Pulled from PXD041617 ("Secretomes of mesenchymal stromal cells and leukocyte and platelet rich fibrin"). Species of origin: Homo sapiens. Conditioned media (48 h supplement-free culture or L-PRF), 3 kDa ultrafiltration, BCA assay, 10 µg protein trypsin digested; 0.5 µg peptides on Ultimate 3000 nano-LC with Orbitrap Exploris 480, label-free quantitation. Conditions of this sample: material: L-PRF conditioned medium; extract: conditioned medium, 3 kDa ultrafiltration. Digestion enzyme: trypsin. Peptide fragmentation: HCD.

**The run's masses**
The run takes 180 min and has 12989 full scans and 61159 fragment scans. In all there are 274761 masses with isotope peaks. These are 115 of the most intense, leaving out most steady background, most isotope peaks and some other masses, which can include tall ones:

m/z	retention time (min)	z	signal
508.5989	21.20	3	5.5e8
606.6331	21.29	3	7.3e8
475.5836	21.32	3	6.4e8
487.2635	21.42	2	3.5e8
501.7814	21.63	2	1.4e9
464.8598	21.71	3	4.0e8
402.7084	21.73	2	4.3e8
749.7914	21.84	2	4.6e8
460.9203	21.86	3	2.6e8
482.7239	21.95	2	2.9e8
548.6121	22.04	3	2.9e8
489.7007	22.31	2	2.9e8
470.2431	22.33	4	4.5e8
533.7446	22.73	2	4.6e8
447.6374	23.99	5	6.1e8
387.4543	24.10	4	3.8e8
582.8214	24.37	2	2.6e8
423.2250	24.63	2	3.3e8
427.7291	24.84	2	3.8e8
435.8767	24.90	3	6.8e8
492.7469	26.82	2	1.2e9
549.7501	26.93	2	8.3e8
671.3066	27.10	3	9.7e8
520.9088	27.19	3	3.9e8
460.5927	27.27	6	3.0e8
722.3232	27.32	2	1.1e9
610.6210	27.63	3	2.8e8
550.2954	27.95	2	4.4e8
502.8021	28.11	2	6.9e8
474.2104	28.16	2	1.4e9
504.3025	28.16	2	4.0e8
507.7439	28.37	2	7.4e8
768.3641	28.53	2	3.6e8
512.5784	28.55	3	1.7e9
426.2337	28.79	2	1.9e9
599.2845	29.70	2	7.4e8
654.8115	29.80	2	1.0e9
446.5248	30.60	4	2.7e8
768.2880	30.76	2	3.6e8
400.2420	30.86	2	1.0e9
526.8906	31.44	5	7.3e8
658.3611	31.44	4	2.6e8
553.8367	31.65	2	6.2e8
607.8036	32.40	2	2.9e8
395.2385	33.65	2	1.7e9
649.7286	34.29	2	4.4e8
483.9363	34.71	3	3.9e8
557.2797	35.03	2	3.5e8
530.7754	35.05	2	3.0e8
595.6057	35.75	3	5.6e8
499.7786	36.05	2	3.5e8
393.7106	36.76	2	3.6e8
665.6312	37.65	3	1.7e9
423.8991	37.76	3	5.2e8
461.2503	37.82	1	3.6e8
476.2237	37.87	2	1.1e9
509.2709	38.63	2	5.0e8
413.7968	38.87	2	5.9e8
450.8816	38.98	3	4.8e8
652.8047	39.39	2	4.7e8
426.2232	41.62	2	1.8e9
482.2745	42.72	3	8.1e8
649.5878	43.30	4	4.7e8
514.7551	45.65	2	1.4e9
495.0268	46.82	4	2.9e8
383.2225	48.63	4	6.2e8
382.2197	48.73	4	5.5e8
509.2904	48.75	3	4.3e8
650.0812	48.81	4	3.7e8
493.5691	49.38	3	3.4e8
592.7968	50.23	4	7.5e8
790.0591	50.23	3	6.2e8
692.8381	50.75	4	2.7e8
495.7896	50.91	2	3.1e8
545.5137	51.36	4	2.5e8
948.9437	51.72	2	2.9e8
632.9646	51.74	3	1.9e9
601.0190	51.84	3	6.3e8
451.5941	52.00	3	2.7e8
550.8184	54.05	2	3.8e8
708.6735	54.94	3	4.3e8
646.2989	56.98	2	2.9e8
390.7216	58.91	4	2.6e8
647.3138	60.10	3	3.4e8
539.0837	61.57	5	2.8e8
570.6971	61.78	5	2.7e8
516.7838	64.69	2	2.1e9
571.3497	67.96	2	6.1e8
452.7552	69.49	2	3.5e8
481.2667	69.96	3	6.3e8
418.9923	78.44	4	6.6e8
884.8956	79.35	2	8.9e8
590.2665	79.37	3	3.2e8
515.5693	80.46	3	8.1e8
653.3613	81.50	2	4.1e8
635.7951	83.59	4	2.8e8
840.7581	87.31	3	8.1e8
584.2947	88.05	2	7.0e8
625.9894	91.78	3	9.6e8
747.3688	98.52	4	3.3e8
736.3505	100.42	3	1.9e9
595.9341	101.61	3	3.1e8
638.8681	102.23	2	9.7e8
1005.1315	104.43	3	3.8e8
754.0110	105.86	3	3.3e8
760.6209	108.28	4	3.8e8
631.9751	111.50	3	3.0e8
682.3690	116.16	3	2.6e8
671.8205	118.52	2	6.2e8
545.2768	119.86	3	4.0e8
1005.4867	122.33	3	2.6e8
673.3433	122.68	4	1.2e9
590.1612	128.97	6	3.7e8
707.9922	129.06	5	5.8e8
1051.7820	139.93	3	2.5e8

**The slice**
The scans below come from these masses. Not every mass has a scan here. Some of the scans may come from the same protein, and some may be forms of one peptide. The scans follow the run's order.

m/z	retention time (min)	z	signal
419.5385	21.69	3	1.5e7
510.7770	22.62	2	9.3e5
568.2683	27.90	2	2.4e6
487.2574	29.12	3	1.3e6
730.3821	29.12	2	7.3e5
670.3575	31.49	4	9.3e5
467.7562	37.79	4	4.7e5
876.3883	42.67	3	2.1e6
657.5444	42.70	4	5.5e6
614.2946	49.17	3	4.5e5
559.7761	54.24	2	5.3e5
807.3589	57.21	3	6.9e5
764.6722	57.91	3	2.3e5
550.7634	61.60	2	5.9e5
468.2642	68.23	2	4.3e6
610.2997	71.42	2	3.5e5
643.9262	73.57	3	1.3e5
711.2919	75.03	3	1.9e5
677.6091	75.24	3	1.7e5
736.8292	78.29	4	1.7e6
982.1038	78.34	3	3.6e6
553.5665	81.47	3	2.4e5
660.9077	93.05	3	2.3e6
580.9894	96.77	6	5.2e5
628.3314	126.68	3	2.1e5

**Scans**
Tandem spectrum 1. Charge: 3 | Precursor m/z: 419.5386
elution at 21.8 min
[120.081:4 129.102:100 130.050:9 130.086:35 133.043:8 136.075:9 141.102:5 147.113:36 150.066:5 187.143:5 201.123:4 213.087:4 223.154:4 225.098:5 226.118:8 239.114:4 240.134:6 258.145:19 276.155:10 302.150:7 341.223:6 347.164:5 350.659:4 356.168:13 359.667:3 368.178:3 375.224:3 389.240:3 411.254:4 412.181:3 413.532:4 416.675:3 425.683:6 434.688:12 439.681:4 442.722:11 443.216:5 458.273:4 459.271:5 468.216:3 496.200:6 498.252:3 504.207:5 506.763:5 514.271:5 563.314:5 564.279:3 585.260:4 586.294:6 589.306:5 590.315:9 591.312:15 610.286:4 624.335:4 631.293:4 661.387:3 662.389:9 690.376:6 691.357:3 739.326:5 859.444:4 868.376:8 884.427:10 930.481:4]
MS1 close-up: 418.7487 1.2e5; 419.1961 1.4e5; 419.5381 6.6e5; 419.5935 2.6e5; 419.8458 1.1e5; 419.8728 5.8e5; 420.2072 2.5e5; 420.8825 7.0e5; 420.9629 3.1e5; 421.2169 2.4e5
Plausible peptides:
1. EPAEQPSELVSA (confidence 0.45)
2. something else (confidence 0.55)
Ions assigned:
[120.081:4[none] 129.102:100[none] 130.050:9[none] 130.086:35[none] 133.043:8[none] 136.075:9[none] 141.102:5[none] 147.113:36[none] 150.066:5[none] 187.143:5[none] 201.123:4[none] 213.087:4[none] 223.154:4[none] 225.098:5[none] 226.118:8[none] 239.114:4[none] 240.134:6[none] 258.145:19[y3-H2O] 276.155:10[y3] 302.150:7[none] 341.223:6[none] 347.164:5[none] 350.659:4[none] 356.168:13[none] 359.667:3[none] 368.178:3[none] 375.224:3[none] 389.240:3[y4] 411.254:4[none] 412.181:3[none] 413.532:4[precursor-H2O(3+)] 416.675:3[none] 425.683:6[none] 434.688:12[none] 439.681:4[none] 442.722:11[none] 443.216:5[none] 458.273:4[none] 459.271:5[none] 468.216:3[none] 496.200:6[none] 498.252:3[none] 504.207:5[none] 506.763:5[none] 514.271:5[none] 563.314:5[none] 564.279:3[none] 585.260:4[none] 586.294:6[none] 589.306:5[none] 590.315:9[none] 591.312:15[none] 610.286:4[none] 624.335:4[none] 631.293:4[none] 661.387:3[none] 662.389:9[none] 690.376:6[none] 691.357:3[none] 739.326:5[b7] 859.444:4[none] 868.376:8[b8] 884.427:10[none] 930.481:4[none]]

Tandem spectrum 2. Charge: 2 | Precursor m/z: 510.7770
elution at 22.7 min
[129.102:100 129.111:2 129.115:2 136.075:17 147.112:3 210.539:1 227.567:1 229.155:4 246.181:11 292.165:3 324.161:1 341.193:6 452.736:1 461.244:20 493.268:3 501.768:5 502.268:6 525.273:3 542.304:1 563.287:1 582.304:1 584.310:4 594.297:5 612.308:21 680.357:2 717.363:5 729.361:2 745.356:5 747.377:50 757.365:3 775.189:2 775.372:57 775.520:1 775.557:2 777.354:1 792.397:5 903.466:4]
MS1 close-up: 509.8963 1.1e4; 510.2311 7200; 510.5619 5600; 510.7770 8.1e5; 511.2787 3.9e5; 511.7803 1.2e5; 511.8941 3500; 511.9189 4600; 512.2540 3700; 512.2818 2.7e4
Plausible peptides:
1. SPRPSSYKV (confidence 0.99)
Ions assigned:
[129.102:100[none] 129.111:2[none] 129.115:2[imm(R)] 136.075:17[imm(Y)] 147.112:3[none] 210.539:1[none] 227.567:1[none] 229.155:4[y2-NH3] 246.181:11[y2] 292.165:3[internal YK] 324.161:1[none] 341.193:6[b3] 452.736:1[none] 461.244:20[none] 493.268:3[none] 501.768:5[precursor-H2O(2+)] 502.268:6[precursor-NH3(2+)] 525.273:3[b5] 542.304:1[none] 563.287:1[none] 582.304:1[none] 584.310:4[a6] 594.297:5[b6-H2O] 612.308:21[b6] 680.357:2[y6] 717.363:5[none] 729.361:2[none] 745.356:5[none] 747.377:50[a7] 757.365:3[b7-H2O] 775.189:2[none] 775.372:57[b7] 775.520:1[none] 775.557:2[none] 777.354:1[none] 792.397:5[none] 903.466:4[b8]]

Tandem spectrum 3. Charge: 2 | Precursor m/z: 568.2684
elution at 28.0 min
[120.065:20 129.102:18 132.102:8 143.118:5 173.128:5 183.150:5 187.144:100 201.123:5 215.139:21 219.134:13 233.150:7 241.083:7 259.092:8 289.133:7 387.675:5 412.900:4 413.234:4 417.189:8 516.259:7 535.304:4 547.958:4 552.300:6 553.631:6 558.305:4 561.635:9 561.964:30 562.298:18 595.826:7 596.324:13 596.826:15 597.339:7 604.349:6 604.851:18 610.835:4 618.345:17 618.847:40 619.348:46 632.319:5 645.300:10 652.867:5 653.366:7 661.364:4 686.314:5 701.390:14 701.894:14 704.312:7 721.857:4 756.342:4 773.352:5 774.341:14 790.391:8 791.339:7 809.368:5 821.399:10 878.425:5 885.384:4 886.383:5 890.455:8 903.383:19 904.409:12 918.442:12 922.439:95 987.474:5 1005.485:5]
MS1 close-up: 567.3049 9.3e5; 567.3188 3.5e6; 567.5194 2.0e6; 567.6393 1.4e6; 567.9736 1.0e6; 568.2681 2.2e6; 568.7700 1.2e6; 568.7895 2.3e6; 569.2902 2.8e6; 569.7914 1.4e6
Plausible peptides:
1. C(cam)KQVEEELT (confidence 0.99)
Ions assigned:
[120.065:20[y1] 129.102:18[none] 132.102:8[none] 143.118:5[none] 173.128:5[none] 183.150:5[none] 187.144:100[none] 201.123:5[none] 215.139:21[y2-H2O] 219.134:13[none] 233.150:7[y2] 241.083:7[none] 259.092:8[none] 289.133:7[b2] 387.675:5[b6(2+)] 412.900:4[none] 413.234:4[none] 417.189:8[b3] 516.259:7[b4] 535.304:4[none] 547.958:4[none] 552.300:6[none] 553.631:6[none] 558.305:4[none] 561.635:9[none] 561.964:30[none] 562.298:18[none] 595.826:7[none] 596.324:13[none] 596.826:15[none] 597.339:7[none] 604.349:6[none] 604.851:18[none] 610.835:4[none] 618.345:17[none] 618.847:40[none] 619.348:46[none] 632.319:5[none] 645.300:10[b5] 652.867:5[none] 653.366:7[none] 661.364:4[none] 686.314:5[none] 701.390:14[none] 701.894:14[none] 704.312:7[none] 721.857:4[none] 756.342:4[b6-H2O] 773.352:5[none] 774.341:14[b6] 790.391:8[none] 791.339:7[none] 809.368:5[none] 821.399:10[none] 878.425:5[none] 885.384:4[b7-H2O] 886.383:5[b7-H2O isotope] 890.455:8[none] 903.383:19[b7] 904.409:12[none] 918.442:12[none] 922.439:95[none] 987.474:5[none] 1005.485:5[none]]

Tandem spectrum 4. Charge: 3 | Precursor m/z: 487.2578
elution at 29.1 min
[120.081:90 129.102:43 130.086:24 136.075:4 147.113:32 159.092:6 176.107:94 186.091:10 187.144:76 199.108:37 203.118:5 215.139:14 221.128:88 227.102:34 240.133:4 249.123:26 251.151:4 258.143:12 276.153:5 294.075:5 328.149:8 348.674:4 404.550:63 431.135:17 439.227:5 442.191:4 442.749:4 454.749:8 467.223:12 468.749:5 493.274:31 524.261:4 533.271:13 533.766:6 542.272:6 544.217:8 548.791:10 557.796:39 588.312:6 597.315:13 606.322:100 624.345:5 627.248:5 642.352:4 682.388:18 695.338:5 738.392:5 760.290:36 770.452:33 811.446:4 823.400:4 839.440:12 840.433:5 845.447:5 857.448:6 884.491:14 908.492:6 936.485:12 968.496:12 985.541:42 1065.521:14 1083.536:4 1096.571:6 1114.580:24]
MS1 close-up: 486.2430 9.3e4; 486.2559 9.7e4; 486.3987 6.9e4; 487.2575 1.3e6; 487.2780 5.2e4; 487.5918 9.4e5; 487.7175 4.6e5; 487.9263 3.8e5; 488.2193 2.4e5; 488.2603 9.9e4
Plausible peptides:
1. FTPETNPRAGLEK (confidence 0.99)
Ions assigned:
[120.081:90[imm(F)] 129.102:43[y1-H2O] 130.086:24[y1-NH3] 136.075:4[none] 147.113:32[y1] 159.092:6[none] 176.107:94[none] 186.091:10[none] 187.144:76[none] 199.108:37[internal TP] 203.118:5[none] 215.139:14[none] 221.128:88[a2] 227.102:34[internal PE] 240.133:4[none] 249.123:26[b2] 251.151:4[none] 258.143:12[y2-H2O] 276.153:5[y2] 294.075:5[none] 328.149:8[internal TPE] 348.674:4[none] 404.550:63[y11(3+)] 431.135:17[none] 439.227:5[none] 442.191:4[internal PETN] 442.749:4[y8(2+)] 454.749:8[none] 467.223:12[none] 468.749:5[none] 493.274:31[y9(2+)] 524.261:4[none] 533.271:13[none] 533.766:6[none] 542.272:6[none] 544.217:8[none] 548.791:10[y10-H2O(2+)] 557.796:39[y10(2+)] 588.312:6[none] 597.315:13[y11-H2O(2+)] 606.322:100[y11(2+)] 624.345:5[internal PRAGLE] 627.248:5[none] 642.352:4[none] 682.388:18[none] 695.338:5[none] 738.392:5[none] 760.290:36[none] 770.452:33[y7] 811.446:4[none] 823.400:4[none] 839.440:12[none] 840.433:5[none] 845.447:5[none] 857.448:6[none] 884.491:14[y8] 908.492:6[none] 936.485:12[none] 968.496:12[none] 985.541:42[y9] 1065.521:14[none] 1083.536:4[none] 1096.571:6[y10-H2O] 1114.580:24[y10]]

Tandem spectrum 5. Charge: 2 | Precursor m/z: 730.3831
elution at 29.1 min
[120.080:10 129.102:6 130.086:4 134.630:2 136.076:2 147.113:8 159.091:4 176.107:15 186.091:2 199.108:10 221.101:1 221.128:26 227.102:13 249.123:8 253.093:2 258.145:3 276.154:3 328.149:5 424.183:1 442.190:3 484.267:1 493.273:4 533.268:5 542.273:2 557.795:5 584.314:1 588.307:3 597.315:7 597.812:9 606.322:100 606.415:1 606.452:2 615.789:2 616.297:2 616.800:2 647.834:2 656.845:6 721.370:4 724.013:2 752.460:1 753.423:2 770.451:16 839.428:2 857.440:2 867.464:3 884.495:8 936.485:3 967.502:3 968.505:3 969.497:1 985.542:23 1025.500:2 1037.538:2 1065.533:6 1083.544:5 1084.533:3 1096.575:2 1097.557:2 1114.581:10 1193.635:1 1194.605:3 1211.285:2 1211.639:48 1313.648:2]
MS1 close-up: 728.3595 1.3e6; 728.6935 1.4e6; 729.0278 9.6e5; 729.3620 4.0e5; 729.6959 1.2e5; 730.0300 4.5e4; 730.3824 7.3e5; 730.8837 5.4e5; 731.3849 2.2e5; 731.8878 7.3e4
Same neutral mass as scan 4, in a different charge state and at about the same time. The peaks in common include scan 4's y2, y7, y8, y9, y9(2+), y10, y10(2+) and y11(2+).
Plausible peptides:
1. FTPETNPRAGLEK (confidence 0.99)
Ions assigned:
[120.080:10[imm(F)] 129.102:6[y1-H2O] 130.086:4[y1-NH3] 134.630:2[none] 136.076:2[none] 147.113:8[y1] 159.091:4[none] 176.107:15[none] 186.091:2[none] 199.108:10[internal TP] 221.101:1[none] 221.128:26[a2] 227.102:13[internal PE] 249.123:8[b2] 253.093:2[none] 258.145:3[y2-H2O] 276.154:3[y2] 328.149:5[internal TPE] 424.183:1[none] 442.190:3[internal PETN] 484.267:1[y9-H2O(2+)] 493.273:4[y9(2+)] 533.268:5[none] 542.273:2[none] 557.795:5[y10(2+)] 584.314:1[none] 588.307:3[none] 597.315:7[y11-H2O(2+)] 597.812:9[y11-NH3(2+)] 606.322:100[y11(2+)] 606.415:1[none] 606.452:2[none] 615.789:2[none] 616.297:2[none] 616.800:2[none] 647.834:2[y12-H2O(2+)] 656.845:6[y12(2+)] 721.370:4[precursor-H2O(2+)] 724.013:2[none] 752.460:1[none] 753.423:2[y7-NH3] 770.451:16[y7] 839.428:2[none] 857.440:2[none] 867.464:3[y8-NH3] 884.495:8[y8] 936.485:3[none] 967.502:3[none] 968.505:3[y9-NH3] 969.497:1[none] 985.542:23[y9] 1025.500:2[none] 1037.538:2[none] 1065.533:6[none] 1083.544:5[none] 1084.533:3[none] 1096.575:2[y10-H2O] 1097.557:2[y10-NH3] 1114.581:10[y10] 1193.635:1[y11-H2O] 1194.605:3[y11-NH3] 1211.285:2[none] 1211.639:48[y11] 1313.648:2[b12]]

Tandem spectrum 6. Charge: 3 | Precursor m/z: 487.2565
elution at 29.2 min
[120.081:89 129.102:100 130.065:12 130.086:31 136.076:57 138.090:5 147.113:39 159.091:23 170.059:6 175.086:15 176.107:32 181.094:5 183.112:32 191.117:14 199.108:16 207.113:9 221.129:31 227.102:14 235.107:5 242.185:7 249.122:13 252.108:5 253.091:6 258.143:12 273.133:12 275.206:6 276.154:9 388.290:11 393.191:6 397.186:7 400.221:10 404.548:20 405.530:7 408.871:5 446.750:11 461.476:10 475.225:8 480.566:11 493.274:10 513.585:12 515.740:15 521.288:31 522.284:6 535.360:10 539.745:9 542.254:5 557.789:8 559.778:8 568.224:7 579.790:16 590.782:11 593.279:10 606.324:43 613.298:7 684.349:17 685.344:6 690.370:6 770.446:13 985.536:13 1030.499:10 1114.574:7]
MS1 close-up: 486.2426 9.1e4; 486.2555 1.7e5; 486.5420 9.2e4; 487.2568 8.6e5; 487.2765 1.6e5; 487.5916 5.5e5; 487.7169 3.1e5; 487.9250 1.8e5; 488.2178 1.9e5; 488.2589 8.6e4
Same precursor as scan 4 and at about the same time. Recurring here: that scan's y2, y7, y9, y9(2+), y10, y10(2+), y11(2+) and y11(3+).
Plausible peptides:
1. FTPETNPRAGLEK (confidence 0.99)
Ions assigned:
[120.081:89[imm(F)] 129.102:100[y1-H2O] 130.065:12[none] 130.086:31[y1-NH3] 136.076:57[none] 138.090:5[none] 147.113:39[y1] 159.091:23[none] 170.059:6[none] 175.086:15[none] 176.107:32[none] 181.094:5[none] 183.112:32[none] 191.117:14[none] 199.108:16[none] 207.113:9[none] 221.129:31[a2] 227.102:14[none] 235.107:5[none] 242.185:7[none] 249.122:13[b2] 252.108:5[none] 253.091:6[none] 258.143:12[y2-H2O] 273.133:12[none] 275.206:6[none] 276.154:9[y2] 388.290:11[none] 393.191:6[none] 397.186:7[none] 400.221:10[none] 404.548:20[y11(3+)] 405.530:7[none] 408.871:5[none] 446.750:11[none] 461.476:10[none] 475.225:8[b4] 480.566:11[none] 493.274:10[y9(2+)] 513.585:12[none] 515.740:15[none] 521.288:31[none] 522.284:6[none] 535.360:10[none] 539.745:9[none] 542.254:5[none] 557.789:8[y10(2+)] 559.778:8[none] 568.224:7[none] 579.790:16[none] 590.782:11[none] 593.279:10[none] 606.324:43[y11(2+)] 613.298:7[none] 684.349:17[none] 685.344:6[none] 690.370:6[none] 770.446:13[y7] 985.536:13[y9] 1030.499:10[none] 1114.574:7[y10]]

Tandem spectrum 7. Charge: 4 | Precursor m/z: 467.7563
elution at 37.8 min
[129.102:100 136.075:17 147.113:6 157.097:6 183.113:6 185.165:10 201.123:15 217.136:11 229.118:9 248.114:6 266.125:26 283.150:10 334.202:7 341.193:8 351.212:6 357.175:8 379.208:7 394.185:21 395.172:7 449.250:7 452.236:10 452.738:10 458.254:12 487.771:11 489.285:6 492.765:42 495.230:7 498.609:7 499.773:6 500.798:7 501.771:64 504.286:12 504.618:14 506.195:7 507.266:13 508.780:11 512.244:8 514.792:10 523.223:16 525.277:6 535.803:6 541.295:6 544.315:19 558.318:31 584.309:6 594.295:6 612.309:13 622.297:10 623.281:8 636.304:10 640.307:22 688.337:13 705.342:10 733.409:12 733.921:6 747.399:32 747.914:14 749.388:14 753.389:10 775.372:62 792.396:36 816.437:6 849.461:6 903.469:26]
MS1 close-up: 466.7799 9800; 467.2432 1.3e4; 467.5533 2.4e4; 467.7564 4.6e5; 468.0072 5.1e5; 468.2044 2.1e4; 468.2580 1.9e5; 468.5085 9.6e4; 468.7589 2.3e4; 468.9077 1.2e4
Relative to scan 2, this peptide measures about 847.46 Da heavier. Shared peaks include that scan's b3, b5, b6, b7 and b8.
Plausible peptides:
1. SPRPSSYKVILGAHQEV (confidence 0.99)
Ions assigned:
[129.102:100[none] 136.075:17[imm(Y)] 147.113:6[none] 157.097:6[a2] 183.113:6[none] 185.165:10[none] 201.123:15[none] 217.136:11[none] 229.118:9[y2-H2O] 248.114:6[y4-NH3(2+)] 266.125:26[internal HQ] 283.150:10[none] 334.202:7[none] 341.193:8[b3] 351.212:6[internal PRP] 357.175:8[y3-H2O] 379.208:7[internal LGAH] 394.185:21[internal GAHQ] 395.172:7[none] 449.250:7[none] 452.236:10[b8(2+)] 452.738:10[b8(2+) isotope] 458.254:12[none] 487.771:11[none] 489.285:6[none] 492.765:42[b9-H2O(2+)] 495.230:7[none] 498.609:7[b14(3+)] 499.773:6[none] 500.798:7[none] 501.771:64[b9(2+)] 504.286:12[none] 504.618:14[none] 506.195:7[none] 507.266:13[b5-H2O] 508.780:11[none] 512.244:8[y4] 514.792:10[none] 523.223:16[none] 525.277:6[b5] 535.803:6[none] 541.295:6[b15(3+)] 544.315:19[none] 558.318:31[b10(2+)] 584.309:6[b16(3+)] 594.295:6[b6-H2O] 612.309:13[b6] 622.297:10[y6-H2O] 623.281:8[y6-NH3] 636.304:10[none] 640.307:22[y6] 688.337:13[internal PRPSSY] 705.342:10[none] 733.409:12[none] 733.921:6[none] 747.399:32[none] 747.914:14[none] 749.388:14[none] 753.389:10[y7] 775.372:62[b7] 792.396:36[none] 816.437:6[none] 849.461:6[none] 903.469:26[b8]]

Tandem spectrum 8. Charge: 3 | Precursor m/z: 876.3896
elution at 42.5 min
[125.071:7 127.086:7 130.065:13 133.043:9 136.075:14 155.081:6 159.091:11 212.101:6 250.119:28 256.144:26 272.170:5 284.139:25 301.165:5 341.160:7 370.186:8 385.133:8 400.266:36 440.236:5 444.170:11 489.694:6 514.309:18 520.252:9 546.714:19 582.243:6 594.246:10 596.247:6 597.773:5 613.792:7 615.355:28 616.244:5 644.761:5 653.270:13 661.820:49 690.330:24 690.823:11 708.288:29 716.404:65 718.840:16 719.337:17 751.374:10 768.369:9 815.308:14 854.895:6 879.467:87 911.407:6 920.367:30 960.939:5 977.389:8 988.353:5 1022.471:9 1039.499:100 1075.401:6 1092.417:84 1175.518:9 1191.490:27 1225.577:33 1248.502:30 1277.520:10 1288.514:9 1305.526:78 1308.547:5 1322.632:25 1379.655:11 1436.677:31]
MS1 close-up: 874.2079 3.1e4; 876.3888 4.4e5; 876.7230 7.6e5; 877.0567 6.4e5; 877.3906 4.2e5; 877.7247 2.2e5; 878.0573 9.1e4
Plausible peptides:
1. NYC(cam)RNPDGDVGGPWC(cam)YTTNPRK (confidence 0.99)
Ions assigned:
[125.071:7[none] 127.086:7[internal GP-CO] 130.065:13[none] 133.043:9[imm(C(cam))] 136.075:14[imm(Y)] 155.081:6[internal GP] 159.091:11[imm(W)] 212.101:6[internal NP] 250.119:28[a2] 256.144:26[internal PW-CO] 272.170:5[none] 284.139:25[internal PW] 301.165:5[none] 341.160:7[internal GPW] 370.186:8[none] 385.133:8[internal PDGD] 400.266:36[y3] 440.236:5[y7(2+)] 444.170:11[internal PWC(cam)] 489.694:6[none] 514.309:18[y4] 520.252:9[y8(2+)] 546.714:19[b9(2+)] 582.243:6[none] 594.246:10[b4] 596.247:6[b10(2+)] 597.773:5[none] 613.792:7[none] 615.355:28[y5] 616.244:5[b11-NH3(2+)] 644.761:5[b12-NH3(2+)] 653.270:13[b12(2+)] 661.820:49[y10(2+)] 690.330:24[y11(2+)] 690.823:11[none] 708.288:29[b5] 716.404:65[y6] 718.840:16[y12(2+)] 719.337:17[y12(2+) isotope] 751.374:10[none] 768.369:9[y13(2+)] 815.308:14[none] 854.895:6[none] 879.467:87[y7] 911.407:6[none] 920.367:30[b7] 960.939:5[none] 977.389:8[b8] 988.353:5[none] 1022.471:9[y8-NH3] 1039.499:100[y8] 1075.401:6[none] 1092.417:84[b9] 1175.518:9[y20(2+)] 1191.490:27[b10] 1225.577:33[y9] 1248.502:30[b11] 1277.520:10[none] 1288.514:9[none] 1305.526:78[b12] 1308.547:5[none] 1322.632:25[y10] 1379.655:11[y11] 1436.677:31[y12]]

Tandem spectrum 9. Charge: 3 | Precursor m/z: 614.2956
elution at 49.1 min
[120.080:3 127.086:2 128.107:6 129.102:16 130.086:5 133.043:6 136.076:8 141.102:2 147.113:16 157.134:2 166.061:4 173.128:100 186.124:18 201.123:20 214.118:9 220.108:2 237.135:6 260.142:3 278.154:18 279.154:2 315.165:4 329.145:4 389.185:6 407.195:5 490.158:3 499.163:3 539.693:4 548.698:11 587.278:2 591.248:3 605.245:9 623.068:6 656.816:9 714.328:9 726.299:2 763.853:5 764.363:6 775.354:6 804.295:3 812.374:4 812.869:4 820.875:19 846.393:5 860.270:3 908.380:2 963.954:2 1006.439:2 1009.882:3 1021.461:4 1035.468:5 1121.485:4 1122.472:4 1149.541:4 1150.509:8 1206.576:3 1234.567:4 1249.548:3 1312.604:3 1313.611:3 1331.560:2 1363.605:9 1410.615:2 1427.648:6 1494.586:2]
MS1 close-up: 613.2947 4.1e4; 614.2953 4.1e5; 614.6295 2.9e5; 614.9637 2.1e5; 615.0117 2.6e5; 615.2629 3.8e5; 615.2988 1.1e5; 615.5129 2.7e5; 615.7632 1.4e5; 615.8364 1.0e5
Plausible peptides:
1. TVNVDYMNRNNIEMK (confidence 0.99)
Ions assigned:
[120.080:3[none] 127.086:2[none] 128.107:6[none] 129.102:16[y1-H2O] 130.086:5[y1-NH3] 133.043:6[none] 136.076:8[imm(Y)] 141.102:2[none] 147.113:16[y1] 157.134:2[none] 166.061:4[none] 173.128:100[a2] 186.124:18[internal VN-CO] 201.123:20[b2] 214.118:9[internal VN] 220.108:2[none] 237.135:6[none] 260.142:3[y2-H2O] 278.154:18[y2] 279.154:2[none] 315.165:4[b3] 329.145:4[internal NVD] 389.185:6[y3-H2O] 407.195:5[y3] 490.158:3[none] 499.163:3[none] 539.693:4[none] 548.698:11[none] 587.278:2[none] 591.248:3[none] 605.245:9[none] 623.068:6[none] 656.816:9[y10(2+)] 714.328:9[y11(2+)] 726.299:2[none] 763.853:5[y12(2+)] 764.363:6[none] 775.354:6[none] 804.295:3[none] 812.374:4[y13-NH3(2+)] 812.869:4[y13-NH3(2+) isotope] 820.875:19[y13(2+)] 846.393:5[none] 860.270:3[none] 908.380:2[none] 963.954:2[none] 1006.439:2[none] 1009.882:3[none] 1021.461:4[none] 1035.468:5[none] 1121.485:4[none] 1122.472:4[none] 1149.541:4[y9] 1150.509:8[none] 1206.576:3[none] 1234.567:4[none] 1249.548:3[none] 1312.604:3[y10] 1313.611:3[y10 isotope] 1331.560:2[none] 1363.605:9[none] 1410.615:2[y11-NH3] 1427.648:6[y11] 1494.586:2[none]]

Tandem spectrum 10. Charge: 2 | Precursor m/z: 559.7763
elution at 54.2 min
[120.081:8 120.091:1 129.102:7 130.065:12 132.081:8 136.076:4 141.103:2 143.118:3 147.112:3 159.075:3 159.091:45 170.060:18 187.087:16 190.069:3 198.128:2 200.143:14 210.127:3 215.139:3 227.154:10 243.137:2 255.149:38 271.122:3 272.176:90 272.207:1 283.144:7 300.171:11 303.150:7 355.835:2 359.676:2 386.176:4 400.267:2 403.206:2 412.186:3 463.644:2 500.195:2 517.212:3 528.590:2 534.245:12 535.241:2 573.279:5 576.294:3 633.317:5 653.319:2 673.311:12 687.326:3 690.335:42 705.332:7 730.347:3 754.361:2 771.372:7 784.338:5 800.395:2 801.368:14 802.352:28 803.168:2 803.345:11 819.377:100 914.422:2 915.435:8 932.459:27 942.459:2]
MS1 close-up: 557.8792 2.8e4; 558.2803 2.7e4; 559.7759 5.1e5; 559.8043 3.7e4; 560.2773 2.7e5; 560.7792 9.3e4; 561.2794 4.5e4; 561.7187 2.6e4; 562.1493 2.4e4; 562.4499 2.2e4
Plausible peptides:
1. WIEGVMRNN (confidence 0.99)
Ions assigned:
[120.081:8[none] 120.091:1[none] 129.102:7[none] 130.065:12[none] 132.081:8[none] 136.076:4[none] 141.103:2[none] 143.118:3[none] 147.112:3[none] 159.075:3[none] 159.091:45[imm(W)] 170.060:18[none] 187.087:16[none] 190.069:3[none] 198.128:2[none] 200.143:14[none] 210.127:3[none] 215.139:3[none] 227.154:10[none] 243.137:2[none] 255.149:38[none] 271.122:3[none] 272.176:90[a2] 272.207:1[none] 283.144:7[none] 300.171:11[b2] 303.150:7[none] 355.835:2[none] 359.676:2[none] 386.176:4[y3-NH3] 400.267:2[none] 403.206:2[y3] 412.186:3[none] 463.644:2[none] 500.195:2[none] 517.212:3[y4-NH3] 528.590:2[none] 534.245:12[y4] 535.241:2[none] 573.279:5[none] 576.294:3[none] 633.317:5[y5] 653.319:2[none] 673.311:12[y6-NH3] 687.326:3[none] 690.335:42[y6] 705.332:7[none] 730.347:3[none] 754.361:2[none] 771.372:7[none] 784.338:5[none] 800.395:2[none] 801.368:14[y7-H2O] 802.352:28[y7-NH3] 803.168:2[none] 803.345:11[none] 819.377:100[y7] 914.422:2[none] 915.435:8[y8-NH3] 932.459:27[y8] 942.459:2[none]]

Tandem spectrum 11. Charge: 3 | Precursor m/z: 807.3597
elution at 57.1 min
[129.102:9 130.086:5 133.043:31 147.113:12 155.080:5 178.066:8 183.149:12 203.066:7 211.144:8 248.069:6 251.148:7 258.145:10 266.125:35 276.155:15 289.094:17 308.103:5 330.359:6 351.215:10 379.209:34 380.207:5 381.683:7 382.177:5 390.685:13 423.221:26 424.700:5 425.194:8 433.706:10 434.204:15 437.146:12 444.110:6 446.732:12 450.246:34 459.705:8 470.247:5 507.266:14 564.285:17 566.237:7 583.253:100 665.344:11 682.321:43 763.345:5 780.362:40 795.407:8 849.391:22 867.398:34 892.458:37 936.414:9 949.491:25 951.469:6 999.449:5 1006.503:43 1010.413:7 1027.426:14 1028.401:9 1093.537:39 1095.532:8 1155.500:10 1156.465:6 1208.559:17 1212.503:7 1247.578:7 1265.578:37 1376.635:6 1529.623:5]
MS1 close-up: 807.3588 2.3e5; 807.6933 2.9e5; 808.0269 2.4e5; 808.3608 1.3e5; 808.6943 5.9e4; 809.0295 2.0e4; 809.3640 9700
Plausible peptides:
1. AGHLAGGTDSC(cam)QGDSGGPLVC(cam)FEK (confidence 0.99)
Ions assigned:
[129.102:9[y1-H2O] 130.086:5[y1-NH3] 133.043:31[imm(C(cam))] 147.113:12[y1] 155.080:5[internal GP] 178.066:8[none] 183.149:12[internal PL-CO] 203.066:7[internal DS] 211.144:8[internal PL] 248.069:6[internal SC(cam)] 251.148:7[internal HL] 258.145:10[y2-H2O] 266.125:35[b3] 276.155:15[y2] 289.094:17[internal C(cam)Q] 308.103:5[internal C(cam)F] 330.359:6[none] 351.215:10[a4] 379.209:34[b4] 380.207:5[none] 381.683:7[b9-H2O(2+)] 382.177:5[none] 390.685:13[b9(2+)] 423.221:26[y3] 424.700:5[none] 425.194:8[b10-H2O(2+)] 433.706:10[none] 434.204:15[b10(2+)] 437.146:12[internal C(cam)FE] 444.110:6[none] 446.732:12[y7(2+)] 450.246:34[b5] 459.705:8[none] 470.247:5[none] 507.266:14[b6] 564.285:17[b7] 566.237:7[none] 583.253:100[y4] 665.344:11[b8] 682.321:43[y5] 763.345:5[none] 780.362:40[b9] 795.407:8[y6] 849.391:22[b10-H2O] 867.398:34[b10] 892.458:37[y7] 936.414:9[none] 949.491:25[y8] 951.469:6[none] 999.449:5[none] 1006.503:43[y9] 1010.413:7[none] 1027.426:14[b11] 1028.401:9[none] 1093.537:39[y10] 1095.532:8[none] 1155.500:10[none] 1156.465:6[none] 1208.559:17[y11] 1212.503:7[b13] 1247.578:7[y12-H2O] 1265.578:37[y12] 1376.635:6[none] 1529.623:5[none]]

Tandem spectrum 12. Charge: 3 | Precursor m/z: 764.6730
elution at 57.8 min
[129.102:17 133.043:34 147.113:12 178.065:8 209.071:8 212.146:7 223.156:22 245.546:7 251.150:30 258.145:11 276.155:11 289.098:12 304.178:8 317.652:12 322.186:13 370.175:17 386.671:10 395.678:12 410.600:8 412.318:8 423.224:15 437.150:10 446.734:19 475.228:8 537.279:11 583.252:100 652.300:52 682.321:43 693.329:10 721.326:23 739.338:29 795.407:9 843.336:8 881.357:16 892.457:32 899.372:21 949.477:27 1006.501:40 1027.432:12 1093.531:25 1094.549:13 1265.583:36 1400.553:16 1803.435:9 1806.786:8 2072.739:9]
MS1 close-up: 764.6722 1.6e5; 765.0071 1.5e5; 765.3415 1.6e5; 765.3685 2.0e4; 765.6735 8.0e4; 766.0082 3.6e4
Against scan 11, the neutral mass is about 128.06 Da lighter. Recurring here: that scan's y5, y6, y7, y7(2+), y8, y9, y10 and y12. Moved by the same mass: that scan's b4 to 251.150 (b2 here), b5 to 322.186 (b3 here), b8 to 537.279 (b6 here), b9 to 652.300 (b7 here), b10 to 739.338 (b8 here).
Plausible peptides:
1. HLAGGTDSC(cam)QGDSGGPLVC(cam)FEK (confidence 0.99)
Ions assigned:
[129.102:17[y1-H2O] 133.043:34[imm(C(cam))] 147.113:12[y1] 178.065:8[none] 209.071:8[none] 212.146:7[none] 223.156:22[a2] 245.546:7[none] 251.150:30[b2] 258.145:11[y2-H2O] 276.155:11[y2] 289.098:12[internal C(cam)Q] 304.178:8[b3-H2O] 317.652:12[b7-H2O(2+)] 322.186:13[b3] 370.175:17[b8(2+)] 386.671:10[none] 395.678:12[none] 410.600:8[none] 412.318:8[none] 423.224:15[y3] 437.150:10[internal C(cam)FE] 446.734:19[y7(2+)] 475.228:8[none] 537.279:11[b6] 583.252:100[y4] 652.300:52[b7] 682.321:43[y5] 693.329:10[none] 721.326:23[b8-H2O] 739.338:29[b8] 795.407:9[y6] 843.336:8[none] 881.357:16[b9-H2O] 892.457:32[y7] 899.372:21[b9] 949.477:27[y8] 1006.501:40[y9] 1027.432:12[b10] 1093.531:25[y10] 1094.549:13[none] 1265.583:36[y12] 1400.553:16[b15] 1803.435:9[none] 1806.786:8[none] 2072.739:9[none]]

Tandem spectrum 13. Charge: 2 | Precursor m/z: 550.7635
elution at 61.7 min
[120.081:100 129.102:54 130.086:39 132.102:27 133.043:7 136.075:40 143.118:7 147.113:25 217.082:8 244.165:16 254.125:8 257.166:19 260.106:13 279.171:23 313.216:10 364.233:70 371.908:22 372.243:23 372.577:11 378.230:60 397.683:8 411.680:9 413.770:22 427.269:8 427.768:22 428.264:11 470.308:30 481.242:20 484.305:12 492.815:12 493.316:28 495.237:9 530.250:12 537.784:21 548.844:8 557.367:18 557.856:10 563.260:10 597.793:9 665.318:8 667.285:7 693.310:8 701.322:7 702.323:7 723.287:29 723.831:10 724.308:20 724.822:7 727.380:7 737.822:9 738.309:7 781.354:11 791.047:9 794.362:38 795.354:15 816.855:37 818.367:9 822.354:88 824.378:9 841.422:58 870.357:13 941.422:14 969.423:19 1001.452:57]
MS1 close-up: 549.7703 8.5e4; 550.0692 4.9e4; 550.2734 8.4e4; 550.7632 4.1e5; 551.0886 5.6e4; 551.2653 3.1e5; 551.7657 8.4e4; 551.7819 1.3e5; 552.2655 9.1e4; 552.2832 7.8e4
Plausible peptides:
1. VC(cam)NRYEFL (confidence 0.99)
Ions assigned:
[120.081:100[imm(F)] 129.102:54[none] 130.086:39[none] 132.102:27[y1] 133.043:7[imm(C(cam))] 136.075:40[imm(Y)] 143.118:7[none] 147.113:25[none] 217.082:8[none] 244.165:16[none] 254.125:8[none] 257.166:19[none] 260.106:13[b2] 279.171:23[y2] 313.216:10[none] 364.233:70[none] 371.908:22[none] 372.243:23[none] 372.577:11[none] 378.230:60[none] 397.683:8[none] 411.680:9[b6(2+)] 413.770:22[none] 427.269:8[none] 427.768:22[none] 428.264:11[none] 470.308:30[none] 481.242:20[none] 484.305:12[none] 492.815:12[none] 493.316:28[none] 495.237:9[none] 530.250:12[b4] 537.784:21[none] 548.844:8[none] 557.367:18[none] 557.856:10[none] 563.260:10[internal NRYE] 597.793:9[none] 665.318:8[a5] 667.285:7[none] 693.310:8[b5] 701.322:7[none] 702.323:7[none] 723.287:29[none] 723.831:10[none] 724.308:20[none] 724.822:7[none] 727.380:7[y5] 737.822:9[none] 738.309:7[none] 781.354:11[none] 791.047:9[none] 794.362:38[a6] 795.354:15[none] 816.855:37[none] 818.367:9[none] 822.354:88[b6] 824.378:9[none] 841.422:58[y6] 870.357:13[none] 941.422:14[none] 969.423:19[b7] 1001.452:57[y7]]

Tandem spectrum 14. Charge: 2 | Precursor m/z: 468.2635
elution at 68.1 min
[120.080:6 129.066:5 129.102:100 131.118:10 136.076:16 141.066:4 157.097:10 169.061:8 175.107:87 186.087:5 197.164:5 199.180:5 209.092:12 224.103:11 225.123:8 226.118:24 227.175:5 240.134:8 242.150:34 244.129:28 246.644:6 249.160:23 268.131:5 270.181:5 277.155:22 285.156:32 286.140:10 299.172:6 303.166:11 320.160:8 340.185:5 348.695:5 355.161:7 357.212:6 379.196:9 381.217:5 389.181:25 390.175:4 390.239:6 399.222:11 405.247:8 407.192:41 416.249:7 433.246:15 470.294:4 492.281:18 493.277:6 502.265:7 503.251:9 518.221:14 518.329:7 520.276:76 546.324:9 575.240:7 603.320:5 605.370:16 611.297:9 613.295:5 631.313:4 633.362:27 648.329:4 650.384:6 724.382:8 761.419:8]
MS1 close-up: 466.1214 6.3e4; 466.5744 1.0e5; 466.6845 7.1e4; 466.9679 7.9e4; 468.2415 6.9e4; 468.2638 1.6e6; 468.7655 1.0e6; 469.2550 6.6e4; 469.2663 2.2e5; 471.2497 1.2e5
Plausible peptides:
1. DKYILQGV (confidence 0.98)
Ions assigned:
[120.080:6[none] 129.066:5[none] 129.102:100[none] 131.118:10[none] 136.076:16[imm(Y)] 141.066:4[none] 157.097:10[y2-H2O] 169.061:8[none] 175.107:87[y2] 186.087:5[internal QG] 197.164:5[none] 199.180:5[internal IL-CO] 209.092:12[none] 224.103:11[none] 225.123:8[none] 226.118:24[b2-H2O] 227.175:5[internal IL] 240.134:8[none] 242.150:34[internal LQ] 244.129:28[b2] 246.644:6[none] 249.160:23[internal YI-CO] 268.131:5[none] 270.181:5[none] 277.155:22[internal YI] 285.156:32[y3-H2O] 286.140:10[y3-NH3] 299.172:6[internal LQG] 303.166:11[y3] 320.160:8[none] 340.185:5[none] 348.695:5[none] 355.161:7[none] 357.212:6[none] 379.196:9[a3] 381.217:5[b6(2+)] 389.181:25[b3-H2O] 390.175:4[none] 390.239:6[internal YIL] 399.222:11[y4-NH3] 405.247:8[internal KYI] 407.192:41[b3] 416.249:7[y4] 433.246:15[none] 470.294:4[none] 492.281:18[a4] 493.277:6[none] 502.265:7[b4-H2O] 503.251:9[b4-NH3] 518.221:14[none] 518.329:7[internal KYIL] 520.276:76[b4] 546.324:9[none] 575.240:7[none] 603.320:5[none] 605.370:16[none] 611.297:9[none] 613.295:5[none] 631.313:4[none] 633.362:27[b5] 648.329:4[none] 650.384:6[none] 724.382:8[none] 761.419:8[b6]]

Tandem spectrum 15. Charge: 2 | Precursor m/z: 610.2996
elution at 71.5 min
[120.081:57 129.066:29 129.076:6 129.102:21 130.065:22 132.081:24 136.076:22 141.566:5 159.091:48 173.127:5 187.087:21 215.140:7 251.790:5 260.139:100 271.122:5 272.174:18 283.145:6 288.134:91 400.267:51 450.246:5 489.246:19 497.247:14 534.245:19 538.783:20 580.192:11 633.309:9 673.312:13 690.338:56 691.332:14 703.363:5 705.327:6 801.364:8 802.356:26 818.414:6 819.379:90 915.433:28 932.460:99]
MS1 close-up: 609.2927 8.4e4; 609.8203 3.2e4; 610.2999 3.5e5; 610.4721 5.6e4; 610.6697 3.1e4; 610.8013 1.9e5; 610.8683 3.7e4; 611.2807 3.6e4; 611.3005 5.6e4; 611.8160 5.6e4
Relative to scan 10, this peptide measures about 101.05 Da heavier. The peaks in common include that scan's y4, y5, y6, y7 and y8.
Plausible peptides:
1. TWIEGVMRNN (confidence 0.99)
Ions assigned:
[120.081:57[none] 129.066:29[none] 129.076:6[none] 129.102:21[none] 130.065:22[none] 132.081:24[none] 136.076:22[none] 141.566:5[none] 159.091:48[imm(W)] 173.127:5[none] 187.087:21[none] 215.140:7[none] 251.790:5[none] 260.139:100[a2] 271.122:5[none] 272.174:18[none] 283.145:6[none] 288.134:91[b2] 400.267:51[none] 450.246:5[none] 489.246:19[none] 497.247:14[none] 534.245:19[y4] 538.783:20[none] 580.192:11[none] 633.309:9[y5] 673.312:13[y6-NH3] 690.338:56[y6] 691.332:14[none] 703.363:5[none] 705.327:6[none] 801.364:8[y7-H2O] 802.356:26[y7-NH3] 818.414:6[none] 819.379:90[y7] 915.433:28[y8-NH3] 932.460:99[y8]]

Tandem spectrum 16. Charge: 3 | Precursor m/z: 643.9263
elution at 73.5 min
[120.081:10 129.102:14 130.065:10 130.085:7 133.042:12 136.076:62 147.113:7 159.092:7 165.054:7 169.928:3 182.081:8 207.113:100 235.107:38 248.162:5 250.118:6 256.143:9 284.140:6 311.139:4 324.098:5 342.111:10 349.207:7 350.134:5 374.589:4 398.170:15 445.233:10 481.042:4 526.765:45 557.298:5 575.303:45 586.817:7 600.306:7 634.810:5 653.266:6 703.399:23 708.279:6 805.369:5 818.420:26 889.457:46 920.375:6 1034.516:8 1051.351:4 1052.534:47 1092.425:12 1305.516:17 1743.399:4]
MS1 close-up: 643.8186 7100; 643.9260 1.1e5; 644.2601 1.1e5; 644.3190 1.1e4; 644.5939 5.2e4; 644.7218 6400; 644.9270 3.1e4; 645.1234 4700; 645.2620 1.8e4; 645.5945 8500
Compared with scan 8, the neutral mass is about 697.39 Da lighter. Recurring here: scan 8's b5, b7, b9, b12 and b12(2+). Shifted by that mass: scan 8's y7 to 182.081 (y1 here), y8 to 342.111 (y2 here).
Plausible peptides:
1. NYC(cam)RNPDGDVGGPWC(cam)Y (confidence 0.90)
Ions assigned:
[120.081:10[none] 129.102:14[none] 130.065:10[none] 130.085:7[none] 133.042:12[imm(C(cam))] 136.076:62[imm(Y)] 147.113:7[none] 159.092:7[imm(W)] 165.054:7[none] 169.928:3[none] 182.081:8[y1] 207.113:100[none] 235.107:38[none] 248.162:5[none] 250.118:6[a2] 256.143:9[none] 284.140:6[none] 311.139:4[none] 324.098:5[y2-H2O] 342.111:10[y2] 349.207:7[none] 350.134:5[none] 374.589:4[none] 398.170:15[none] 445.233:10[none] 481.042:4[none] 526.765:45[none] 557.298:5[none] 575.303:45[none] 586.817:7[none] 600.306:7[none] 634.810:5[none] 653.266:6[b12(2+)] 703.399:23[none] 708.279:6[b5] 805.369:5[none] 818.420:26[none] 889.457:46[none] 920.375:6[b7] 1034.516:8[none] 1051.351:4[none] 1052.534:47[none] 1092.425:12[b9] 1305.516:17[b12] 1743.399:4[none]]

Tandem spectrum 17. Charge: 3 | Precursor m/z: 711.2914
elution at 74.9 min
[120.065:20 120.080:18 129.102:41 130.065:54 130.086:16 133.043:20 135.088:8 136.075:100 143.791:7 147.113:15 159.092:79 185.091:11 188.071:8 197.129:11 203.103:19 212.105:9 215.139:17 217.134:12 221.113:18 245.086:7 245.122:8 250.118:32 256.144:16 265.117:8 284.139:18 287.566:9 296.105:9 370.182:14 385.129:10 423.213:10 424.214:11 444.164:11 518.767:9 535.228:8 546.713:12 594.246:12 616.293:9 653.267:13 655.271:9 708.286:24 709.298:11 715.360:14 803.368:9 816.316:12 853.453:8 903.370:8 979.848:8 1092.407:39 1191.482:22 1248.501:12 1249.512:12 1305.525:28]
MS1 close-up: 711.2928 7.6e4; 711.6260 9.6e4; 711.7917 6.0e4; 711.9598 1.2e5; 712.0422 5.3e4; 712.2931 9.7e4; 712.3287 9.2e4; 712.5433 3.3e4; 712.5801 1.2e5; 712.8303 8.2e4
Against scan 16, this peptide measures about 202.10 Da heavier. Shared peaks include that scan's b5, b9, b12 and b12(2+).
Plausible peptides:
1. NYC(cam)RNPDGDVGGPWC(cam)YTT (confidence 0.90)
Ions assigned:
[120.065:20[y1] 120.080:18[none] 129.102:41[none] 130.065:54[none] 130.086:16[none] 133.043:20[imm(C(cam))] 135.088:8[none] 136.075:100[imm(Y)] 143.791:7[none] 147.113:15[none] 159.092:79[imm(W)] 185.091:11[none] 188.071:8[none] 197.129:11[none] 203.103:19[y2-H2O] 212.105:9[none] 215.139:17[none] 217.134:12[none] 221.113:18[y2] 245.086:7[none] 245.122:8[none] 250.118:32[a2] 256.144:16[internal PW-CO] 265.117:8[internal YT] 284.139:18[internal PW] 287.566:9[none] 296.105:9[none] 370.182:14[none] 385.129:10[none] 423.213:10[none] 424.214:11[none] 444.164:11[none] 518.767:9[none] 535.228:8[none] 546.713:12[b9(2+)] 594.246:12[b4] 616.293:9[none] 653.267:13[b12(2+)] 655.271:9[none] 708.286:24[b5] 709.298:11[none] 715.360:14[none] 803.368:9[none] 816.316:12[none] 853.453:8[none] 903.370:8[none] 979.848:8[none] 1092.407:39[b9] 1191.482:22[b10] 1248.501:12[b11] 1249.512:12[b11 isotope] 1305.525:28[b12]]

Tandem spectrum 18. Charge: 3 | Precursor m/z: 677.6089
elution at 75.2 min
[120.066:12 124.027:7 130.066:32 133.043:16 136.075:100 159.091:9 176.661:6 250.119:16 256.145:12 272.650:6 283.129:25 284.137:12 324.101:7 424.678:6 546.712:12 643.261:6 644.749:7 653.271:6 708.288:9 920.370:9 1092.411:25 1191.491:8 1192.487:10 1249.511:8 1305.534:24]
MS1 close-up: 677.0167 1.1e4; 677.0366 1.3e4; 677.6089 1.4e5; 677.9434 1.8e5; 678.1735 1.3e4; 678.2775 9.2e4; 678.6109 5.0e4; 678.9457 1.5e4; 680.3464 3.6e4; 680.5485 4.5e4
Relative to scan 17, the neutral mass is about 101.05 Da lighter. The peaks in common include scan 17's b5, b9, b9(2+), b10, b12, b12(2+) and y1.
Plausible peptides:
1. NYC(cam)RNPDGDVGGPWC(cam)YT (confidence 0.90)
Ions assigned:
[120.066:12[y1] 124.027:7[none] 130.066:32[none] 133.043:16[imm(C(cam))] 136.075:100[imm(Y)] 159.091:9[imm(W)] 176.661:6[none] 250.119:16[a2] 256.145:12[none] 272.650:6[none] 283.129:25[y2] 284.137:12[none] 324.101:7[internal YC(cam)] 424.678:6[none] 546.712:12[b9(2+)] 643.261:6[none] 644.749:7[b12-NH3(2+)] 653.271:6[b12(2+)] 708.288:9[b5] 920.370:9[b7] 1092.411:25[b9] 1191.491:8[b10] 1192.487:10[b10 isotope] 1249.511:8[none] 1305.534:24[b12]]

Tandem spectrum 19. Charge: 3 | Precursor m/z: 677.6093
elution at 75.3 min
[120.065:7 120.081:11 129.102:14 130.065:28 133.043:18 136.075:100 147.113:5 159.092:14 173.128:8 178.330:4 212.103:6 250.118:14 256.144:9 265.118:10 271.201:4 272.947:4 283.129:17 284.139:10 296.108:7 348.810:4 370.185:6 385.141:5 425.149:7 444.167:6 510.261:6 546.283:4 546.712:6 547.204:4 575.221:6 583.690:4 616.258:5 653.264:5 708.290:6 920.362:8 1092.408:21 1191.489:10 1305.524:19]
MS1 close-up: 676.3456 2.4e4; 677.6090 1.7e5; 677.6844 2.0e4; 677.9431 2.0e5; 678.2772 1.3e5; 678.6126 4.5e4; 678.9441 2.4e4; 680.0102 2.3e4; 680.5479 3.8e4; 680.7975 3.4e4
The same precursor as scan 18 and at about the same time. Recurring here: scan 18's b7, b9, b9(2+), b10, b12, b12(2+), y1 and y2.
Plausible peptides:
1. NYC(cam)RNPDGDVGGPWC(cam)YT (confidence 0.90)
Ions assigned:
[120.065:7[y1] 120.081:11[none] 129.102:14[none] 130.065:28[none] 133.043:18[imm(C(cam))] 136.075:100[imm(Y)] 147.113:5[none] 159.092:14[imm(W)] 173.128:8[none] 178.330:4[none] 212.103:6[internal NP] 250.118:14[a2] 256.144:9[internal PW-CO] 265.118:10[y2-H2O] 271.201:4[none] 272.947:4[none] 283.129:17[y2] 284.139:10[internal PW] 296.108:7[none] 348.810:4[none] 370.185:6[none] 385.141:5[none] 425.149:7[y3-H2O] 444.167:6[internal PWC(cam)] 510.261:6[none] 546.283:4[none] 546.712:6[b9(2+)] 547.204:4[none] 575.221:6[none] 583.690:4[none] 616.258:5[none] 653.264:5[b12(2+)] 708.290:6[b5] 920.362:8[b7] 1092.408:21[b9] 1191.489:10[b10] 1305.524:19[b12]]

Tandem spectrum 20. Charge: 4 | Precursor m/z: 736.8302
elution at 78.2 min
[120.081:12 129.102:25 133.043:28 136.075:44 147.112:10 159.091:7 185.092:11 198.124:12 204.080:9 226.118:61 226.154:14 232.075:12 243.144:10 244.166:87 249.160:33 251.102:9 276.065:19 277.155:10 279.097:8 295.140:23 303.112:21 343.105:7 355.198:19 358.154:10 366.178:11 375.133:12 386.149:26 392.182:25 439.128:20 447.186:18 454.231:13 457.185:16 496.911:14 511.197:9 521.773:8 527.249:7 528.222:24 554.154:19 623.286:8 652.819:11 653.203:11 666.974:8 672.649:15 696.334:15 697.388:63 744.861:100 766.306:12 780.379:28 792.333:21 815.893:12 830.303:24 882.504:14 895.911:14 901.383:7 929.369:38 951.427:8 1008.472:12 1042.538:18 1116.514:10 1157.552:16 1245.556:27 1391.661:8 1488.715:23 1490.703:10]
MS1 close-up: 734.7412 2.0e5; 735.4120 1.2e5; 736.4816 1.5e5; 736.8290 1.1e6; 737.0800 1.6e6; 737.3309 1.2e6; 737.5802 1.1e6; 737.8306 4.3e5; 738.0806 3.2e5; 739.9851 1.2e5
Plausible peptides:
1. LYDYC(cam)DVPQC(cam)AAPSFDC(cam)GKPQVEPK (confidence 0.99)
Ions assigned:
[120.081:12[imm(F)] 129.102:25[y1-H2O] 133.043:28[imm(C(cam))] 136.075:44[imm(Y)] 147.112:10[y1] 159.091:7[none] 185.092:11[internal PS] 198.124:12[internal PQ-CO] 204.080:9[internal C(cam)A-CO] 226.118:61[internal PQ] 226.154:14[y2-H2O] 232.075:12[internal C(cam)A] 243.144:10[none] 244.166:87[y2] 249.160:33[a2] 251.102:9[internal YD-CO] 276.065:19[internal C(cam)D] 277.155:10[b2] 279.097:8[internal YD] 295.140:23[none] 303.112:21[internal C(cam)AA] 343.105:7[none] 355.198:19[y3-H2O] 358.154:10[none] 366.178:11[none] 375.133:12[internal C(cam)DV] 386.149:26[internal PQC(cam)] 392.182:25[b3] 439.128:20[internal DYC(cam)] 447.186:18[internal PSFD] 454.231:13[internal PQVE] 457.185:16[internal PQC(cam)A] 496.911:14[y13(3+)] 511.197:9[none] 521.773:8[y9(2+)] 527.249:7[none] 528.222:24[internal PQC(cam)AA] 554.154:19[internal DYC(cam)D] 623.286:8[none] 652.819:11[y11(2+)] 653.203:11[none] 666.974:8[none] 672.649:15[y18(3+)] 696.334:15[y12(2+)] 697.388:63[y6] 744.861:100[y13(2+)] 766.306:12[none] 780.379:28[y14(2+)] 792.333:21[none] 815.893:12[y15(2+)] 830.303:24[b6] 882.504:14[y8] 895.911:14[y16(2+)] 901.383:7[none] 929.369:38[b7] 951.427:8[y17-NH3(2+)] 1008.472:12[y18(2+)] 1042.538:18[y9] 1116.514:10[none] 1157.552:16[y10] 1245.556:27[none] 1391.661:8[y12] 1488.715:23[y13] 1490.703:10[none]]

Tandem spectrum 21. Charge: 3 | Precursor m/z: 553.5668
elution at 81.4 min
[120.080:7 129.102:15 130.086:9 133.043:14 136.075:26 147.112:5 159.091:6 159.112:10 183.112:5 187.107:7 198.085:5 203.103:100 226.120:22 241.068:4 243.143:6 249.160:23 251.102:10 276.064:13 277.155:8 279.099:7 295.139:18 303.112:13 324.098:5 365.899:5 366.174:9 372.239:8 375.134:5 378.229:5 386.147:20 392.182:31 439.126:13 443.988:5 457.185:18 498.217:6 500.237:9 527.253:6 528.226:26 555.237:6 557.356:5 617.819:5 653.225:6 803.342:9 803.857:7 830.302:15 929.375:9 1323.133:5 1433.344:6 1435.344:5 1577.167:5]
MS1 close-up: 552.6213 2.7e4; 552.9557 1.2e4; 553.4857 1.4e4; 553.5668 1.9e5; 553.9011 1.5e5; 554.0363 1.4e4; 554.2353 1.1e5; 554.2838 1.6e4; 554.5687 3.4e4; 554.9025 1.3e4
Relative to scan 20, the neutral mass is about 1285.61 Da lighter. The peaks in common include that scan's b2, b3, b6 and b7. Shifted by that mass: that scan's y13 to 203.103 (y2 here).
Plausible peptides:
1. LYDYC(cam)DVPQC(cam)AAPS (confidence 0.90)
Ions assigned:
[120.080:7[none] 129.102:15[none] 130.086:9[none] 133.043:14[imm(C(cam))] 136.075:26[imm(Y)] 147.112:5[none] 159.091:6[none] 159.112:10[none] 183.112:5[none] 187.107:7[none] 198.085:5[none] 203.103:100[y2] 226.120:22[none] 241.068:4[none] 243.143:6[none] 249.160:23[a2] 251.102:10[none] 276.064:13[none] 277.155:8[b2] 279.099:7[none] 295.139:18[none] 303.112:13[internal C(cam)AA] 324.098:5[none] 365.899:5[none] 366.174:9[none] 372.239:8[none] 375.134:5[internal C(cam)DV] 378.229:5[none] 386.147:20[internal PQC(cam)] 392.182:31[b3] 439.126:13[internal DYC(cam)] 443.988:5[none] 457.185:18[internal PQC(cam)A] 498.217:6[none] 500.237:9[none] 527.253:6[none] 528.226:26[internal PQC(cam)AA] 555.237:6[none] 557.356:5[none] 617.819:5[none] 653.225:6[none] 803.342:9[none] 803.857:7[none] 830.302:15[b6] 929.375:9[b7] 1323.133:5[none] 1433.344:6[none] 1435.344:5[none] 1577.167:5[none]]

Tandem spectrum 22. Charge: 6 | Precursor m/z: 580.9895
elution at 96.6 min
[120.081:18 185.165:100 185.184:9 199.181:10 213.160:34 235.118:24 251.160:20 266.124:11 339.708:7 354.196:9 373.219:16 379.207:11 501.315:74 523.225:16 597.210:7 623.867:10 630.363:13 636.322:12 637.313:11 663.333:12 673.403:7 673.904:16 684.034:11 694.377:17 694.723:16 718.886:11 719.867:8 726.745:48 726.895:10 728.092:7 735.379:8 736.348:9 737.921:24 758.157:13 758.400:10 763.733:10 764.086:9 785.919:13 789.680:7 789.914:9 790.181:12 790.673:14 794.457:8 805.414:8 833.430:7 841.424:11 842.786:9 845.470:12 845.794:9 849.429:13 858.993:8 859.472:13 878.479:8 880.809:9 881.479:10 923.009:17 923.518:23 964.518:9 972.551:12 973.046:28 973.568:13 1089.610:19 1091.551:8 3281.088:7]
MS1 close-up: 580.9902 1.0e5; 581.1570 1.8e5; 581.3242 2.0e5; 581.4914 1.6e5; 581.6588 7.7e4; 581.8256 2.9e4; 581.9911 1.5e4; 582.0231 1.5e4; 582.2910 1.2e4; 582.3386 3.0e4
Plausible peptides:
1. VILGAHQEVNLEPHVQEIEVSRLFLEPTRK (confidence 0.90)
Ions assigned:
[120.081:18[imm(F)] 185.165:100[a2] 185.184:9[none] 199.181:10[none] 213.160:34[b2] 235.118:24[internal PH] 251.160:20[y4(2+)] 266.124:11[internal HQ] 339.708:7[none] 354.196:9[none] 373.219:16[none] 379.207:11[internal LGAH] 501.315:74[y4] 523.225:16[none] 597.210:7[none] 623.867:10[y10(2+)] 630.363:13[y5] 636.322:12[none] 637.313:11[none] 663.333:12[none] 673.403:7[y11(2+)] 673.904:16[none] 684.034:11[none] 694.377:17[y17(3+)] 694.723:16[none] 718.886:11[none] 719.867:8[none] 726.745:48[y18(3+)] 726.895:10[none] 728.092:7[none] 735.379:8[none] 736.348:9[none] 737.921:24[y12(2+)] 758.157:13[none] 758.400:10[none] 763.733:10[none] 764.086:9[none] 785.919:13[none] 789.680:7[none] 789.914:9[none] 790.181:12[none] 790.673:14[none] 794.457:8[y13(2+)] 805.414:8[none] 833.430:7[none] 841.424:11[none] 842.786:9[none] 845.470:12[y21(3+)] 845.794:9[none] 849.429:13[none] 858.993:8[y14(2+)] 859.472:13[none] 878.479:8[y22(3+)] 880.809:9[none] 881.479:10[none] 923.009:17[y15(2+)] 923.518:23[y15(2+) isotope] 964.518:9[none] 972.551:12[y16(2+)] 973.046:28[y16(2+) isotope] 973.568:13[none] 1089.610:19[y18(2+)] 1091.551:8[none] 3281.088:7[none]]

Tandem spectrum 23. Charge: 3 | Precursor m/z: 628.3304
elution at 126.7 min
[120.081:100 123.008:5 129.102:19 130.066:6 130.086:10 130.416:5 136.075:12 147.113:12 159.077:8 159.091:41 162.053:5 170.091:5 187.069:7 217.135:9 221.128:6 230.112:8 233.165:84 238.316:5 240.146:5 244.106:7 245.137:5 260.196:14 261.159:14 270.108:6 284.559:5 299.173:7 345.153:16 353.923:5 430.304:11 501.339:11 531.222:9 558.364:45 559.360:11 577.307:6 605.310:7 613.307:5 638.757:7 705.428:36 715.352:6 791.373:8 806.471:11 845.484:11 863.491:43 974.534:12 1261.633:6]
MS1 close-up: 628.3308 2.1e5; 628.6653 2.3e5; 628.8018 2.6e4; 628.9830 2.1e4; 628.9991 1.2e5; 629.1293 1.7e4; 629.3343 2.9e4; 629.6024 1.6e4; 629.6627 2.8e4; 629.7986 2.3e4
Plausible peptides:
1. FITGWGETQGTFGAGLLK (confidence 0.99)
Ions assigned:
[120.081:100[imm(F)] 123.008:5[none] 129.102:19[y1-H2O] 130.066:6[none] 130.086:10[y1-NH3] 130.416:5[none] 136.075:12[none] 147.113:12[y1] 159.077:8[internal TG] 159.091:41[imm(W)] 162.053:5[none] 170.091:5[none] 187.069:7[internal GE] 217.135:9[none] 221.128:6[none] 230.112:8[internal TQ] 233.165:84[a2] 238.316:5[none] 240.146:5[none] 244.106:7[internal GW] 245.137:5[none] 260.196:14[y2] 261.159:14[b2] 270.108:6[none] 284.559:5[none] 299.173:7[internal GAGL] 345.153:16[internal TGW] 353.923:5[none] 430.304:11[y4] 501.339:11[y5] 531.222:9[none] 558.364:45[y6] 559.360:11[none] 577.307:6[none] 605.310:7[b5] 613.307:5[none] 638.757:7[none] 705.428:36[y7] 715.352:6[none] 791.373:8[b7] 806.471:11[y8] 845.484:11[y9-H2O] 863.491:43[y9] 974.534:12[y10-NH3] 1261.633:6[y13-NH3]]

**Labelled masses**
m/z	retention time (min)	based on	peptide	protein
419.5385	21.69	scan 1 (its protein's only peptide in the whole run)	EPAEQPSELVSA (only a guess)	RABIF, if the peptide is right (rests on one peptide)
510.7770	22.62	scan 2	SPRPSSYKV	PLG
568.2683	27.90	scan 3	C(cam)KQVEEELT	TPM4
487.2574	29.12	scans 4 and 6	FTPETNPRAGLEK	PLG
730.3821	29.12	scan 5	FTPETNPRAGLEK	PLG
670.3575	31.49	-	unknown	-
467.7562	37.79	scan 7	SPRPSSYKVILGAHQEV	PLG
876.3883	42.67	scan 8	NYC(cam)RNPDGDVGGPWC(cam)YTTNPRK	PLG
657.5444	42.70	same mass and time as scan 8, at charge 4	NYC(cam)RNPDGDVGGPWC(cam)YTTNPRK	PLG
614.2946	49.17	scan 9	TVNVDYMNRNNIEMK	F13B
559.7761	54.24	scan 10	WIEGVMRNN	PLG
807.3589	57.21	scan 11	AGHLAGGTDSC(cam)QGDSGGPLVC(cam)FEK	PLG
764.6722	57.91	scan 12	HLAGGTDSC(cam)QGDSGGPLVC(cam)FEK	PLG
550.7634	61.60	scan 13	VC(cam)NRYEFL	PLG
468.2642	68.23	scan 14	DKYILQGV	PLG (or a close relative)
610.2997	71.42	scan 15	TWIEGVMRNN	PLG
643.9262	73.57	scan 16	NYC(cam)RNPDGDVGGPWC(cam)Y	PLG
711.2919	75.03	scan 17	NYC(cam)RNPDGDVGGPWC(cam)YTT	PLG
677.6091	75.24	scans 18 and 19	NYC(cam)RNPDGDVGGPWC(cam)YT	PLG
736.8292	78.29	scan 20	LYDYC(cam)DVPQC(cam)AAPSFDC(cam)GKPQVEPK	PLG
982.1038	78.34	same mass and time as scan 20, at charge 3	LYDYC(cam)DVPQC(cam)AAPSFDC(cam)GKPQVEPK	PLG
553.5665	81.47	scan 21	LYDYC(cam)DVPQC(cam)AAPS	PLG
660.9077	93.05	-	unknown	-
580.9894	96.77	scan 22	VILGAHQEVNLEPHVQEIEVSRLFLEPTRK	PLG
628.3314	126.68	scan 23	FITGWGETQGTFGAGLLK	PLG

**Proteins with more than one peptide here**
- Scans 2, 4, 5, 6, 7, 8, 10, 11, 12, 13, 14, 15, 16, 17, 18, 19, 20, 21, 22 and 23: 17 peptides of Plasminogen (PLG, P00747). These scans cover residues 516-575, 627-664, 700-717, 728-735, 746-777 and 801-810 of its 810 residues. 1 of the peptides could also come from a close relative.